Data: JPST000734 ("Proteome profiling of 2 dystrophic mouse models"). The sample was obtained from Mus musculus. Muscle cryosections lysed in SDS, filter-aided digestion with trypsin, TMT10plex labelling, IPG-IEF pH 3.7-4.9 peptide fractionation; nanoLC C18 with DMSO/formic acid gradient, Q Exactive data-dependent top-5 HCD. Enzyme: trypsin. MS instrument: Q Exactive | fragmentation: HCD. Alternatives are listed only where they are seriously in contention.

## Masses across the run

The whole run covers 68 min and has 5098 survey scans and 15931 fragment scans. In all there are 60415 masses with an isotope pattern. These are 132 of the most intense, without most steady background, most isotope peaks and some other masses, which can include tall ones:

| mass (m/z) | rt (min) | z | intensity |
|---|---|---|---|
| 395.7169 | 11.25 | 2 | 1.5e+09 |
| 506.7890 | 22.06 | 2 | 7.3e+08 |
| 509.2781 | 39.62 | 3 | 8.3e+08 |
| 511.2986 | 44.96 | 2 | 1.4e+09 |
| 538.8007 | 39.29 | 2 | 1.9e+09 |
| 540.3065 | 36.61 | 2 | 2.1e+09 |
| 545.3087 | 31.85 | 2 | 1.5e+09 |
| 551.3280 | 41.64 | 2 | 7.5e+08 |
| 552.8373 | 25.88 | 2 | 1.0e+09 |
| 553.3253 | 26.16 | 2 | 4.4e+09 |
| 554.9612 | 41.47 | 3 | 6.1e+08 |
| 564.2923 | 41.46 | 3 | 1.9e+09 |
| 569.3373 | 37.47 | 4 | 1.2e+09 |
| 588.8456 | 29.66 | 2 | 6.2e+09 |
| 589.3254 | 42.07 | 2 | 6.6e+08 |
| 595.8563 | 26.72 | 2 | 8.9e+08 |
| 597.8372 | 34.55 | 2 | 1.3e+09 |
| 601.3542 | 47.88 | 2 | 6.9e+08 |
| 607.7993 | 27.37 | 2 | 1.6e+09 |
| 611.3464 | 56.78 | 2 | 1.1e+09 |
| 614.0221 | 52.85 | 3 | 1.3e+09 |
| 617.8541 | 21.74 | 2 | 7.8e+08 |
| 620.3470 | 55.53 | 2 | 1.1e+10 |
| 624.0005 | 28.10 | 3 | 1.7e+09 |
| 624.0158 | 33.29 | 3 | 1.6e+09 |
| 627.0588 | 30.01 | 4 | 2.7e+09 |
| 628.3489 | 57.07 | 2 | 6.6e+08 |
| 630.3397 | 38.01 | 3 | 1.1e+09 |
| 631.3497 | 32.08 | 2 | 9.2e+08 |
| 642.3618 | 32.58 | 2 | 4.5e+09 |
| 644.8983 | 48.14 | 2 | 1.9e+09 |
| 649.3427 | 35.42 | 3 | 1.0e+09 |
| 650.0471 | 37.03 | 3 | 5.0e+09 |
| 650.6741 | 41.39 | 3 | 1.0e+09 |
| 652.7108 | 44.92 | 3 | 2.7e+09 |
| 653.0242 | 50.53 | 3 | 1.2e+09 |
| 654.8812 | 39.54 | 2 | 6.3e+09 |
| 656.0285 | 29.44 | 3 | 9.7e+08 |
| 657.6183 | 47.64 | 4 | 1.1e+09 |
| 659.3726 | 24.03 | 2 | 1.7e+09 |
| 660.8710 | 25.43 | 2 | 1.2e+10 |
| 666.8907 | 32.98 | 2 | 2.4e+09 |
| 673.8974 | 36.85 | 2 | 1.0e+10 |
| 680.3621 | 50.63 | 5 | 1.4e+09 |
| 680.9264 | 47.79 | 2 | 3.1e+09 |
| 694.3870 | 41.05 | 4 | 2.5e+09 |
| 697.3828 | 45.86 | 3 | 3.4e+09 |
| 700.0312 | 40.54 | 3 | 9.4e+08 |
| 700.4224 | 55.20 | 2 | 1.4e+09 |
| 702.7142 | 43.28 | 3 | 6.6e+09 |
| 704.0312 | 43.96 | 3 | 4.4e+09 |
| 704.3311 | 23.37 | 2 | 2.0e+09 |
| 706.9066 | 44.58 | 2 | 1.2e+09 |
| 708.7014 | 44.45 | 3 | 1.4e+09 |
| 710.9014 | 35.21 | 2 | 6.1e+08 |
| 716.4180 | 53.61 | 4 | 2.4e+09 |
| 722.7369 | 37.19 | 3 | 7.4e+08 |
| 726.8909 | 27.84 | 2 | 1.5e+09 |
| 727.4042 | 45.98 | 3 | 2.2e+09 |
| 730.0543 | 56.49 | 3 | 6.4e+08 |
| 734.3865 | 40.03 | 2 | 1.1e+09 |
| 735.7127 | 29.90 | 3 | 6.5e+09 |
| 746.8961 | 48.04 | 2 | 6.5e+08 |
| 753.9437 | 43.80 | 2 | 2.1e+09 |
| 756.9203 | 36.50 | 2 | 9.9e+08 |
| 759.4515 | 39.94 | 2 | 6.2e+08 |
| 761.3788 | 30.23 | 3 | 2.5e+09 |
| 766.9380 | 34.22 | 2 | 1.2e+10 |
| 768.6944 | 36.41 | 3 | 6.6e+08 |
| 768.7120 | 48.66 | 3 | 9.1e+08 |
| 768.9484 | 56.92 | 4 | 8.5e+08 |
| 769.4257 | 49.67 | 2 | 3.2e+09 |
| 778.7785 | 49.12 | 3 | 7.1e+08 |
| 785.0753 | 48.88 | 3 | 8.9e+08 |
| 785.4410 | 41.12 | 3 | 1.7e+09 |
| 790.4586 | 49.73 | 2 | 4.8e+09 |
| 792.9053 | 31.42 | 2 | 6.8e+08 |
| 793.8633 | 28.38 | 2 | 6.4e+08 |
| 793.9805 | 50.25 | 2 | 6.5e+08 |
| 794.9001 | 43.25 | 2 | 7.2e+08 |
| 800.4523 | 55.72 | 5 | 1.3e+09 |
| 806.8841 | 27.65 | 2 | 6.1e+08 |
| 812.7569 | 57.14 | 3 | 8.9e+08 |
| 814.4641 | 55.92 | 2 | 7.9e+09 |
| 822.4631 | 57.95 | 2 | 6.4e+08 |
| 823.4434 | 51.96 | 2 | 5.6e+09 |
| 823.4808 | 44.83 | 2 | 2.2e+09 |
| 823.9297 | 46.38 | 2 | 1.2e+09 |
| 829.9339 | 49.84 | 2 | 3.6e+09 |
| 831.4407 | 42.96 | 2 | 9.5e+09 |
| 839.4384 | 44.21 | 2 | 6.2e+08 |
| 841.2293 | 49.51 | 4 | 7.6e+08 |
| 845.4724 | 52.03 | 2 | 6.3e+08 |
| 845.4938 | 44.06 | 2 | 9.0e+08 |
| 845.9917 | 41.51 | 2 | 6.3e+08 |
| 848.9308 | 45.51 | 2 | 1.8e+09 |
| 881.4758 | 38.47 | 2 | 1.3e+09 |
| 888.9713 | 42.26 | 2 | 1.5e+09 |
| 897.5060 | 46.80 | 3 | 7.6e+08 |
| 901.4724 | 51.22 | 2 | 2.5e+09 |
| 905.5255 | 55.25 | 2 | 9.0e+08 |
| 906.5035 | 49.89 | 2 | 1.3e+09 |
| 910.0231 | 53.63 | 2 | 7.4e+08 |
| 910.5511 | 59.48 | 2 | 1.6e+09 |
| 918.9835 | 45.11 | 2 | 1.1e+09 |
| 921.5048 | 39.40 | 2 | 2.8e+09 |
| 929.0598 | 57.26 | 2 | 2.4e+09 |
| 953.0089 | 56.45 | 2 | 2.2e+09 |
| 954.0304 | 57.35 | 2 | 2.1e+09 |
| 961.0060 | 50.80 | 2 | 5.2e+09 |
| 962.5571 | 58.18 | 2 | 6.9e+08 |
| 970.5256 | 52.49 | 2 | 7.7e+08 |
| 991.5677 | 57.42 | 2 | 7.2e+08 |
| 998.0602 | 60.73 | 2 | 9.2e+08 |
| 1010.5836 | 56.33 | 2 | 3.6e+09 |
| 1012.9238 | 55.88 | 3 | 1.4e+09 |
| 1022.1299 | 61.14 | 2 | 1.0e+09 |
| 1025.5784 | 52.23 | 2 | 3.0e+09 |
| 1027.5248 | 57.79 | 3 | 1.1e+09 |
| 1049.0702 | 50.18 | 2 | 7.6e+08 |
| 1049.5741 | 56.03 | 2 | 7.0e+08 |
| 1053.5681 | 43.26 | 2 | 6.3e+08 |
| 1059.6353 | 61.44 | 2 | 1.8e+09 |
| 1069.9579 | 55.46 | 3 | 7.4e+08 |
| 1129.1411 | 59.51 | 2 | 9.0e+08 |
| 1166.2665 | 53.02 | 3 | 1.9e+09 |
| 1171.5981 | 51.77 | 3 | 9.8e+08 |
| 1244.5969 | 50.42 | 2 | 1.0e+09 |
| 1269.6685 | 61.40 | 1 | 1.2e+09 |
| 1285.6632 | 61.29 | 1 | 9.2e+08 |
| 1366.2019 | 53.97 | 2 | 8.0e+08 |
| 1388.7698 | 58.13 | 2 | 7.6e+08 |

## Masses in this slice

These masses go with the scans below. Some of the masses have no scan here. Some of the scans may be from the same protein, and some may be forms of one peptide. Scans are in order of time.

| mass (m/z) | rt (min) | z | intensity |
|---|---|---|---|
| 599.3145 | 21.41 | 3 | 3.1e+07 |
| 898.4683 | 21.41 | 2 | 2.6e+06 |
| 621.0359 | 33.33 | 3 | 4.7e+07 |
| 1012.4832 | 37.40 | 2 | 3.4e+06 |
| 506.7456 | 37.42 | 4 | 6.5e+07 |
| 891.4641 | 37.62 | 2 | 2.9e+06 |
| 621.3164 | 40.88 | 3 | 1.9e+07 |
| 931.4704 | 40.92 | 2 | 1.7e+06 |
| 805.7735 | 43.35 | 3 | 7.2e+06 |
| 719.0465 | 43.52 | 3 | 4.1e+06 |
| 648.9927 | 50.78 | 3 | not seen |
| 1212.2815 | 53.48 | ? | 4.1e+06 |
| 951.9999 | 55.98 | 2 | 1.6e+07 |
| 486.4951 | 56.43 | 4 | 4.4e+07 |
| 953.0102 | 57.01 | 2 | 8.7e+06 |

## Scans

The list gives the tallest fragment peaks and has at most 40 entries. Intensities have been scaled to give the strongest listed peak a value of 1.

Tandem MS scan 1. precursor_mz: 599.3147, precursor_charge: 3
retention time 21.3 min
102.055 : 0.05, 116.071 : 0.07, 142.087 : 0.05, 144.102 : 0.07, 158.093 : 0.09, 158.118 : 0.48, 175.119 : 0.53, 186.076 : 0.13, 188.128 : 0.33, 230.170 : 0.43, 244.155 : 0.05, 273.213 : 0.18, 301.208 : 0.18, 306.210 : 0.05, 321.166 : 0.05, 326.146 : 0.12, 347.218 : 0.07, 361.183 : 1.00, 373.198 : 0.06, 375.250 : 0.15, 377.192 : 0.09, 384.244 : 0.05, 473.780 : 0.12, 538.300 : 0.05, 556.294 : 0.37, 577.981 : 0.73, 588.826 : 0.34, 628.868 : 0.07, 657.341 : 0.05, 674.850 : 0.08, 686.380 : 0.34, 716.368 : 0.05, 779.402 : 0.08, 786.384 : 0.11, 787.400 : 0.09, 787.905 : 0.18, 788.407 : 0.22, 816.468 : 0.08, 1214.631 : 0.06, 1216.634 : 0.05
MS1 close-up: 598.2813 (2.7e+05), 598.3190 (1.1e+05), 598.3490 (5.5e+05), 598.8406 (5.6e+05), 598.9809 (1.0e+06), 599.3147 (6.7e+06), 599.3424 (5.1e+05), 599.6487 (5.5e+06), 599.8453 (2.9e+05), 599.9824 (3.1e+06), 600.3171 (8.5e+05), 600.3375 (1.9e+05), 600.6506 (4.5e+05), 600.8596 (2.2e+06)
Peak assignments: y_1 (175.119); y_3 (361.183); y_6^2 (473.780); y_7^2 (538.300); y_8^2 (588.826); y_10^2 (674.850); b_1 (301.208); y_1-NH3 (158.093); b_2-CH4SO (384.244); b_4-CH4SO (556.294); b_5-CH4SO (657.341); b_6-CH4SO (786.384); a_1 (273.213); precursor-CH4SO^3 (577.981); immonium E (102.055); tag ion (230.170)
Leading candidate: [TMT6plex]-AM[Oxidation]GDTEIK[TMT6plex]DGER (very strong)
Protein: Coatomer subunit beta' (Copb2, O55029)

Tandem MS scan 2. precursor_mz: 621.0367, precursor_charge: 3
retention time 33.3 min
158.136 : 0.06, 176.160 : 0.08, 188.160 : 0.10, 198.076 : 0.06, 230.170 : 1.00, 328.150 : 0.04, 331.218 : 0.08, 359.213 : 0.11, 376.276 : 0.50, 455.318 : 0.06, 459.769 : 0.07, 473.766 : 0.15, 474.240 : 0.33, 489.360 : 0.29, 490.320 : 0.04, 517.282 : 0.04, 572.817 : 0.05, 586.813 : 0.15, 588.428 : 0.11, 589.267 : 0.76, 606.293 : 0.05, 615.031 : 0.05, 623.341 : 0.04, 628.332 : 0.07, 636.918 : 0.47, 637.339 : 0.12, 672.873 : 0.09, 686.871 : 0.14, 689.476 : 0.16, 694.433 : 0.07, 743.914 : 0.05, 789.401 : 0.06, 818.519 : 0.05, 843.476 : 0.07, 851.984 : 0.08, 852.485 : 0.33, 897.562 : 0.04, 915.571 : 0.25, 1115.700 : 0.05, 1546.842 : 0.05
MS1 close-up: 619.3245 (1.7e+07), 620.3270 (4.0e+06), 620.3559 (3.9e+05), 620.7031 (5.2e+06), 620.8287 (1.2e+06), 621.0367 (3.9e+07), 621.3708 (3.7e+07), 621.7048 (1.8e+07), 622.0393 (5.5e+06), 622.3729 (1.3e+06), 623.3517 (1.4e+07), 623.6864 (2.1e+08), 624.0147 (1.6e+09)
Peak assignments: y_1 (376.276); y_2 (489.360); y_3 (588.428); y_4 (689.476); y_5 (818.519); y_6 (915.571); y_7^2 (636.918); y_8^2 (694.433); b_1 (359.213); b_2 (474.240); b_3 (589.267); b_4^2 (473.766); b_6^2 (586.813); b_7^2 (637.339); b_8^2 (686.871); y_6-H2O (897.562); b_7-H2O^2 (628.332); a_1 (331.218); precursor-H2O^3 (615.031); int PET (328.150); int K[TMT6plex]P (455.318); tag ion (230.170)
Leading candidate: [TMT6plex]-EDDK[TMT6plex]PETVIK[TMT6plex] (very strong)
Protein: GTP:AMP phosphotransferase AK3, mitochondrial (Ak3, Q9WTP7)

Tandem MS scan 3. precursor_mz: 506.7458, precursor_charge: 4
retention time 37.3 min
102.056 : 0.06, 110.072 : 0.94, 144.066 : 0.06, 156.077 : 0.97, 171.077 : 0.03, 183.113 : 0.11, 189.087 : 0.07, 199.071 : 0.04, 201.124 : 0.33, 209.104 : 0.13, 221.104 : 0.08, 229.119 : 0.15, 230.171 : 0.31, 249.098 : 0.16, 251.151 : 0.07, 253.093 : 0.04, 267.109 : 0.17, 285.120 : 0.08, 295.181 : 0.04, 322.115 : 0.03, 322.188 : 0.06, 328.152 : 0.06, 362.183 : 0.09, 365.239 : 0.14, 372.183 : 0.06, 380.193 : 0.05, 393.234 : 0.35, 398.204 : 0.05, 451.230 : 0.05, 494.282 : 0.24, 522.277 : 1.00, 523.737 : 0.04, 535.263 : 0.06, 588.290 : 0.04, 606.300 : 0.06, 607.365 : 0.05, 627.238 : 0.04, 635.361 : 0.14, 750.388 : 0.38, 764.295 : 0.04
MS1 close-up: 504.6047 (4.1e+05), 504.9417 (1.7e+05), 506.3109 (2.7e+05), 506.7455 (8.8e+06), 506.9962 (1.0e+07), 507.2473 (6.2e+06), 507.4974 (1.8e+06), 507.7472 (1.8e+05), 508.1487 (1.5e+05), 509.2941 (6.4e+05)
Peak assignments: y_1 (156.077); y_2 (285.120); y_3 (398.204); y_4 (535.263); y_5 (606.300); y_6^2 (372.183); y_9^2 (523.737); b_1 (393.234); b_2 (522.277); b_3 (635.361); b_4 (750.388); y_2-H2O (267.109); y_3-H2O (380.193); y_5-H2O (588.290); a_1 (365.239); a_2 (494.282); a_3 (607.365); int TS-H2O (171.077); int TS (189.087); int ID-CO (201.124); int HA (209.104); int ID (229.119); int HL (251.151); int DH (253.093); int AHL (322.188); int AHLE (451.230); immonium E (102.056); immonium H (110.072); tag ion (230.171)
Leading candidate: [TMT6plex]-YEIDLDTSDHAHLEH (very strong)
Protein: ATP-dependent 6-phosphofructokinase, muscle type (Pfkm, P47857)

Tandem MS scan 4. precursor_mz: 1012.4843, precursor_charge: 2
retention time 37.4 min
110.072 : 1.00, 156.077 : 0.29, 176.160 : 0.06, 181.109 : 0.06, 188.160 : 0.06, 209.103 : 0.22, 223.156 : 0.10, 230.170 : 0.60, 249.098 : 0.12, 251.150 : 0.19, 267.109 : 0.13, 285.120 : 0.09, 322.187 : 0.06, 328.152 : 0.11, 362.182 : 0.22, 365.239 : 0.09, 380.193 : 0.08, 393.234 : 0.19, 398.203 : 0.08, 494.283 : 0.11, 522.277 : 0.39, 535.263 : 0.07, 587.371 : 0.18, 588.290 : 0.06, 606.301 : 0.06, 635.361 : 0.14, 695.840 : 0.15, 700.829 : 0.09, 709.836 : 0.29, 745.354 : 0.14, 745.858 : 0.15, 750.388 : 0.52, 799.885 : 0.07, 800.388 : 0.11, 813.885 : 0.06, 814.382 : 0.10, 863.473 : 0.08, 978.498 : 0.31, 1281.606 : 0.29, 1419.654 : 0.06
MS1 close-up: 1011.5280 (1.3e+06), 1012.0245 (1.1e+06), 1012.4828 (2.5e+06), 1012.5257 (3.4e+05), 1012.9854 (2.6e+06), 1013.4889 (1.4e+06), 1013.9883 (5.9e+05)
The same neutral mass as scan 3, in a different charge state and at about the same time. Recurring here: that scan's b_2, b_3, b_4, y_1, y_2, y_3, y_4 and y_5.
Peak assignments: y_1 (156.077); y_2 (285.120); y_3 (398.203); y_4 (535.263); y_5 (606.301); b_1 (393.234); b_2 (522.277); b_3 (635.361); b_4 (750.388); b_5 (863.473); b_6 (978.498); b_9 (1281.606); b_10^2 (709.836); b_11^2 (745.354); b_12^2 (813.885); y_2-H2O (267.109); y_3-H2O (380.193); y_5-H2O (588.290); b_10-H2O^2 (700.829); a_1 (365.239); a_2 (494.283); int HA-CO (181.109); int HA (209.103); int HL-CO (223.156); int HL (251.150); int AHL (322.187); immonium H (110.072); tag ion (230.170); b_11^2 M+1 (745.858); b_12^2 M+1 (814.382)
Leading candidate: [TMT6plex]-YEIDLDTSDHAHLEH (very strong)
Protein: ATP-dependent 6-phosphofructokinase, muscle type (Pfkm, P47857)

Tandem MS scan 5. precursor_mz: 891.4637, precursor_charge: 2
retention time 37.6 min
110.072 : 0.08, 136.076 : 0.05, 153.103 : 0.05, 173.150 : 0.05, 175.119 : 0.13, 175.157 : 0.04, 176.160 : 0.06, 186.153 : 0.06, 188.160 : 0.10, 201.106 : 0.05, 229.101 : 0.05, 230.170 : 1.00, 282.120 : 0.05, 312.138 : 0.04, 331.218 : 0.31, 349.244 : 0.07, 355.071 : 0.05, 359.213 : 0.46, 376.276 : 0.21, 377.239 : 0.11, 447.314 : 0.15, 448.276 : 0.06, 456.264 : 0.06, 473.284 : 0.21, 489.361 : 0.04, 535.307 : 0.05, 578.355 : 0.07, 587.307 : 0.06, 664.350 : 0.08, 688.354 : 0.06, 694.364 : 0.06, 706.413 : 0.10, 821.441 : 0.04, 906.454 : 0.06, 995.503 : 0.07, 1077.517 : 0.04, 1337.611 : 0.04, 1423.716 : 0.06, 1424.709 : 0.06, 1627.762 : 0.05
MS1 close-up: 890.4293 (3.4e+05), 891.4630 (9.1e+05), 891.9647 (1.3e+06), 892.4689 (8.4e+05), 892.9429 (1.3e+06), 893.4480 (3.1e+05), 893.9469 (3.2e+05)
Peak assignments: y_1 (376.276); y_2 (447.314); y_3 (578.355); y_4 (706.413); y_5 (821.441); y_7 (995.503); y_11 (1423.716); b_1 (359.213); b_2 (456.264); b_3 (587.307); b_4 (688.354); a_1 (331.218); tag ion (230.170); y_11 M+1 (1424.709)
Leading candidate: [TMT6plex]-EPMTVSSDQMAK[TMT6plex] (very strong)
Protein: Carbonic anhydrase 3 (Ca3, P16015)

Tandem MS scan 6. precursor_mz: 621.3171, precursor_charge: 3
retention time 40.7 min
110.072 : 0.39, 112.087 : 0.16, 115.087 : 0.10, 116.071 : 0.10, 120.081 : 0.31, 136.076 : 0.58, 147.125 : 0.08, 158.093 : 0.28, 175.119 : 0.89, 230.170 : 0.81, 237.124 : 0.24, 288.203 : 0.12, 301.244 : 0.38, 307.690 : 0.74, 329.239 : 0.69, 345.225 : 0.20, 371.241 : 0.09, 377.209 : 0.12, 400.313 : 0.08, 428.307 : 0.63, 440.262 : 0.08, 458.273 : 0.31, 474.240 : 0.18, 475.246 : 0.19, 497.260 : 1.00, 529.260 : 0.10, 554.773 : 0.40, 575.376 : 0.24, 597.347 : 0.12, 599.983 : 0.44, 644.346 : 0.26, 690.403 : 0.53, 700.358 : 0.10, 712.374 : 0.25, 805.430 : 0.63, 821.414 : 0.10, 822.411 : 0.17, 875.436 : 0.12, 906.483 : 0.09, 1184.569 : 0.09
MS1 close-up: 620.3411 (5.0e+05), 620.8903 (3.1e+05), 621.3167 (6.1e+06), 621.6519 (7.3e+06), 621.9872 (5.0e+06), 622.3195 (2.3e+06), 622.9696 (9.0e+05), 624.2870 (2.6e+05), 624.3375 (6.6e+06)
Peak assignments: y_1 (175.119); y_2 (288.203); y_8^2 (529.260); b_1 (329.239); b_2 (428.307); b_3 (575.376); b_4 (690.403); b_5 (805.430); b_6 (906.483); b_8 (1184.569); y_1-NH3 (158.093); y_3-CH4SO (371.241); y_4-CH4SO (458.273); y_8-CH4SO^2 (497.260); a_1 (301.244); a_2 (400.313); precursor-CH4SO^3 (599.983); immonium R-NH3 (112.087); immonium F (120.081); immonium Y (136.076); tag ion (230.170)
Leading candidate: [TMT6plex]-VVFDDTYDRSM[Oxidation]LR (very strong)
Protein: Carbonic anhydrase 3 (Ca3, P16015)

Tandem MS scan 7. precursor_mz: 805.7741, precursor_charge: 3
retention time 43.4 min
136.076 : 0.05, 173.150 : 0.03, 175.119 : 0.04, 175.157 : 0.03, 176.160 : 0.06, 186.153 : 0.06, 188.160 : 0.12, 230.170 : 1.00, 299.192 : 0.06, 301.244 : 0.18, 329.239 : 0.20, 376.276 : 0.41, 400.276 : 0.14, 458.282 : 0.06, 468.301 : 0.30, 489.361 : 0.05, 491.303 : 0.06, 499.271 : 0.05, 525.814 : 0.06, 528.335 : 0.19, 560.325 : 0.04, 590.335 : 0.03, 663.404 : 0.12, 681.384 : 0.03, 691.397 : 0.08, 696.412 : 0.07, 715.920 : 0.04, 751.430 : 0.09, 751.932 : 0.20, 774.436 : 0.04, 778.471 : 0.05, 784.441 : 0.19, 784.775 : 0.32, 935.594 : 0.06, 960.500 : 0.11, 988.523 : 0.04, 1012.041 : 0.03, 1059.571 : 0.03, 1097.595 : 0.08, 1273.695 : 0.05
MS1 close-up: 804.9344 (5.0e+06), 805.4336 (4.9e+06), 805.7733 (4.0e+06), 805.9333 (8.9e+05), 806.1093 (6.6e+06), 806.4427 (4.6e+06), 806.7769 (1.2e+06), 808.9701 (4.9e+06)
Peak assignments: y_1 (376.276); y_2 (491.303); y_4 (935.594); y_4^2 (468.301); y_5^2 (525.814); y_6^2 (590.335); y_8^2 (696.412); b_1 (329.239); b_2 (400.276); b_3 (528.335); b_4 (691.397); b_5-CH4SO (774.436); b_7-CH4SO (960.500); b_8-CH4SO (1059.571); a_1 (301.244); a_4 (663.404); precursor-CH4SO^3 (784.441); int DSK[TMT6plex] (560.325); immonium Y (136.076); tag ion (230.170); precursor-CH4SO^3 M+1 (784.775)
Leading candidate: [TMT6plex]-VAQYM[Oxidation]ADVLEDSK[TMT6plex]DK[TMT6plex] (very strong)
Protein: V-type proton ATPase subunit C 1 (Atp6v1c1, Q9Z1G3)

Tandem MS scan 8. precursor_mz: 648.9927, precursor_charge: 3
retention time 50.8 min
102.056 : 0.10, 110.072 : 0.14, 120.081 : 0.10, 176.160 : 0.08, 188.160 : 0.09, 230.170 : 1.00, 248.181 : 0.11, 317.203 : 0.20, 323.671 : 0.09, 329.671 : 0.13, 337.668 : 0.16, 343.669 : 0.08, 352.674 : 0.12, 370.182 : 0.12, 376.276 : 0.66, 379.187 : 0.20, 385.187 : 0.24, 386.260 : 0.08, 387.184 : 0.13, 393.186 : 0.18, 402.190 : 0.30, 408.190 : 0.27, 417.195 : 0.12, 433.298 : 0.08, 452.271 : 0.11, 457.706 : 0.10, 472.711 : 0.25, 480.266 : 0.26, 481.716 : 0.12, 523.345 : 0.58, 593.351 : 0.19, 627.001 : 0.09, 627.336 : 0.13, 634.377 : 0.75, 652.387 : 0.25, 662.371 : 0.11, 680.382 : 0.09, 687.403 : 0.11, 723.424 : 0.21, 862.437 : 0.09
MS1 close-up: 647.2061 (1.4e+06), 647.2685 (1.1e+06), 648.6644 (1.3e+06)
Peak assignments: y_1 (376.276); y_2 (523.345); y_3 (652.387); y_4 (723.424); b_1 (317.203); b_2 (480.266); y_3-H2O (634.377); a_2 (452.271); immonium E (102.056); immonium H (110.072); immonium F (120.081); tag ion (230.170)
Leading candidate: [TMT6plex]-SYHSEEM[Oxidation]IAEFK[TMT6plex] (strong)
Protein: a variant or close relative of Troponin C, skeletal muscle (Tnnc2, P20801)

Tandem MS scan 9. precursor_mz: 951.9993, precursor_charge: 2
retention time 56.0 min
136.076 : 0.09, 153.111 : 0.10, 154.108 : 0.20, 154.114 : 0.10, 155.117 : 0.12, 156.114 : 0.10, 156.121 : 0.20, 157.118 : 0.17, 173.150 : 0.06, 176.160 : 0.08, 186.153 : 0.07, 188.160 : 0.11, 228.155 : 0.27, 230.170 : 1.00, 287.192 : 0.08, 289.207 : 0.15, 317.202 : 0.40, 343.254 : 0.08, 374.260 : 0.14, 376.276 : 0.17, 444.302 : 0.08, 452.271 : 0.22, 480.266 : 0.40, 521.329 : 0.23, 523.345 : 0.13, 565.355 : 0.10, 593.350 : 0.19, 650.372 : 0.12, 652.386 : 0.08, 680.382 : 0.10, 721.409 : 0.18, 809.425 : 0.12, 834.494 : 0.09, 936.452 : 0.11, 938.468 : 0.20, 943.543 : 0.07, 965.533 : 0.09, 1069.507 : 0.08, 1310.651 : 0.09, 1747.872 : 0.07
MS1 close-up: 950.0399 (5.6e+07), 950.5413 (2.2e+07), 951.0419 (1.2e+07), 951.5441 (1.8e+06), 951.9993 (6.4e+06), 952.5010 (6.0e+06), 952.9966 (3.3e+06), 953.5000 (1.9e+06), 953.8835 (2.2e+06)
Peak assignments: y_1 (376.276); y_2 (523.345); y_6 (965.533); y_9 (1310.651); b_1 (317.202); b_2 (480.266); b_3 (593.350); b_4 (680.382); b_5 (809.425); b_6 (938.468); a_1 (289.207); a_2 (452.271); a_3 (565.355); a_4 (652.386); immonium Y (136.076); tag ion (230.170)
Leading candidate: [TMT6plex]-SYLSEEM[Oxidation]IAE[Dehydrated]FK[TMT6plex] (very weak)
Protein: Troponin C, skeletal muscle (Tnnc2, P20801), if the peptide is right

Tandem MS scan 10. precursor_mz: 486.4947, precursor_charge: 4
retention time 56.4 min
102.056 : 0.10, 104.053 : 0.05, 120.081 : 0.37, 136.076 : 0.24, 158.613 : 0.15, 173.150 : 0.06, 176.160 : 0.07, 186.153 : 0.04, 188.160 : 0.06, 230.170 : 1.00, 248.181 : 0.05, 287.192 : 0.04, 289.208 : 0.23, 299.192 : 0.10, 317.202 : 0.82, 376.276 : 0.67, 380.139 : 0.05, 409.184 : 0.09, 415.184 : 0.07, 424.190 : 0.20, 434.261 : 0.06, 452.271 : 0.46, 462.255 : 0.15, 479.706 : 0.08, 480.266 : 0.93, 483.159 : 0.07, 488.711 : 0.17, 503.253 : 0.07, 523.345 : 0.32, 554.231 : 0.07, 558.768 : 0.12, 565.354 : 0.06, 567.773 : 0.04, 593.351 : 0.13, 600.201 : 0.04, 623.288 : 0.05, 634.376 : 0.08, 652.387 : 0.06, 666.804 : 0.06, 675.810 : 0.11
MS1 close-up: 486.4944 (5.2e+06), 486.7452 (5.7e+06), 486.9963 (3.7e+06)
Peak assignments: y_1 (376.276); y_2 (523.345); y_3 (652.387); y_7^2 (567.773); y_9^2 (675.810); b_1 (317.202); b_2 (480.266); b_3 (593.351); y_3-H2O (634.376); y_7-H2O^2 (558.768); y_8-H2O^2 (623.288); y_9-H2O^2 (666.804); b_2-H2O (462.255); a_1 (289.208); a_2 (452.271); a_3 (565.354); int E[Cation:Ca]MIA (483.159); immonium E (102.056); immonium M (104.053); immonium F (120.081); immonium Y (136.076); tag ion (230.170)
Leading candidate: [TMT6plex]-SYLSEEMIAEFK[TMT6plex] with a calcium ion in place of two protons (+37.947 Da); the site is not settled (strong)
Protein: Troponin C, skeletal muscle (Tnnc2, P20801)

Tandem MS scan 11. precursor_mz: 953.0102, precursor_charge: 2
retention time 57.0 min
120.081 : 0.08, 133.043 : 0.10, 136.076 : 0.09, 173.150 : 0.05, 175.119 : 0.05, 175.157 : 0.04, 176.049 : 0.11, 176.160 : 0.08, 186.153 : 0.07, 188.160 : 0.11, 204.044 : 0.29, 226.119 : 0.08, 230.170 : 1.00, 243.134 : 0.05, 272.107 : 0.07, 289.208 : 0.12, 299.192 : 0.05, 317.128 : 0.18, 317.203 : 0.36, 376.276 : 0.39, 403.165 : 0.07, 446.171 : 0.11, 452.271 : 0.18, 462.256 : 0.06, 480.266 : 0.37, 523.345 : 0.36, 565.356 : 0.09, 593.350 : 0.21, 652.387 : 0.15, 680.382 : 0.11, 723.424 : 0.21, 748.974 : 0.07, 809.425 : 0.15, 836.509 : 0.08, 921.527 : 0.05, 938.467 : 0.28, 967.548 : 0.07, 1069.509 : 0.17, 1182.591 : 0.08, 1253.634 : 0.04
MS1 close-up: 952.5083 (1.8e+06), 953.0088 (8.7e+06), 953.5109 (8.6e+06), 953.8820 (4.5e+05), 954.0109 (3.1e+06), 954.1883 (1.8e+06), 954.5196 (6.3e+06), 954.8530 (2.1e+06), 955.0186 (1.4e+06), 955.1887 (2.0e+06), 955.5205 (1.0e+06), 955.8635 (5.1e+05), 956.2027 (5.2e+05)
Relative to scan 10, this peptide measures about 37.94 Da lighter. Shared peaks include that scan's b_1, b_2, b_3, y_1, y_2 and y_3.
Peak assignments: y_1 (376.276); y_2 (523.345); y_3 (652.387); y_4 (723.424); y_5 (836.509); y_6 (967.548); b_1 (317.203); b_2 (480.266); b_3 (593.350); b_4 (680.382); b_5 (809.425); b_6 (938.467); b_7 (1069.509); b_8 (1182.591); b_9 (1253.634); b_2-H2O (462.256); a_1 (289.208); a_2 (452.271); a_3 (565.356); immonium F (120.081); immonium Y (136.076); tag ion (230.170)
Leading candidate: [TMT6plex]-SYLSEEMIAEFK[TMT6plex] (very strong)
Protein: Troponin C, skeletal muscle (Tnnc2, P20801)

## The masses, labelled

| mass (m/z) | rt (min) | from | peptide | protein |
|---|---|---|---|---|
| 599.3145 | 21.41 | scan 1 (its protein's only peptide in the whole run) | [TMT6plex]-AM[Oxidation]GDTEIK[TMT6plex]DGER | Copb2 (rests on one peptide) |
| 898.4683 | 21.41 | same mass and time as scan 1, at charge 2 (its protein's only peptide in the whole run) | [TMT6plex]-AM[Oxidation]GDTEIK[TMT6plex]DGER | Copb2 (rests on one peptide) |
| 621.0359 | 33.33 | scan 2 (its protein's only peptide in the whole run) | [TMT6plex]-EDDK[TMT6plex]PETVIK[TMT6plex] | Ak3 (rests on one peptide) |
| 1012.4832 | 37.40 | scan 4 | [TMT6plex]-YEIDLDTSDHAHLEH | Pfkm |
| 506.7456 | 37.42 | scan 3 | [TMT6plex]-YEIDLDTSDHAHLEH | Pfkm |
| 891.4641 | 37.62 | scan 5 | [TMT6plex]-EPMTVSSDQMAK[TMT6plex] | Ca3 |
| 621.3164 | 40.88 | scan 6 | [TMT6plex]-VVFDDTYDRSM[Oxidation]LR | Ca3 |
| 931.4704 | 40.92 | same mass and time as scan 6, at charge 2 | [TMT6plex]-VVFDDTYDRSM[Oxidation]LR | Ca3 |
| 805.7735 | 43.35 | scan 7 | [TMT6plex]-VAQYM[Oxidation]ADVLEDSK[TMT6plex]DK[TMT6plex] | Atp6v1c1 |
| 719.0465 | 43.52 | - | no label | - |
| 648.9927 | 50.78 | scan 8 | [TMT6plex]-SYHSEEM[Oxidation]IAEFK[TMT6plex] | a variant or close relative of Tnnc2 |
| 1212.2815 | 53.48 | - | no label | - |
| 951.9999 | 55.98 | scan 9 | [TMT6plex]-SYLSEEM[Oxidation]IAE[Dehydrated]FK[TMT6plex] (only a guess) | Tnnc2, if the peptide is right |
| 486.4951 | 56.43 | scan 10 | [TMT6plex]-SYLSEEMIAEFK[TMT6plex] and a calcium ion in place of two protons (+37.947 Da), position not fixed by the fragments | Tnnc2 |
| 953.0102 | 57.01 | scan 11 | [TMT6plex]-SYLSEEMIAEFK[TMT6plex] | Tnnc2 |

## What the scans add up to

- Scans 5 and 6: 2 peptides of Carbonic anhydrase 3 (Ca3, P16015). These scans cover residues 68-80 and 213-224 of its 260 residues.
- Scans 8, 10 and 11: 2 peptides of Troponin C, skeletal muscle (Tnnc2, P20801) or of its close relatives. Scan 9 may belong here too.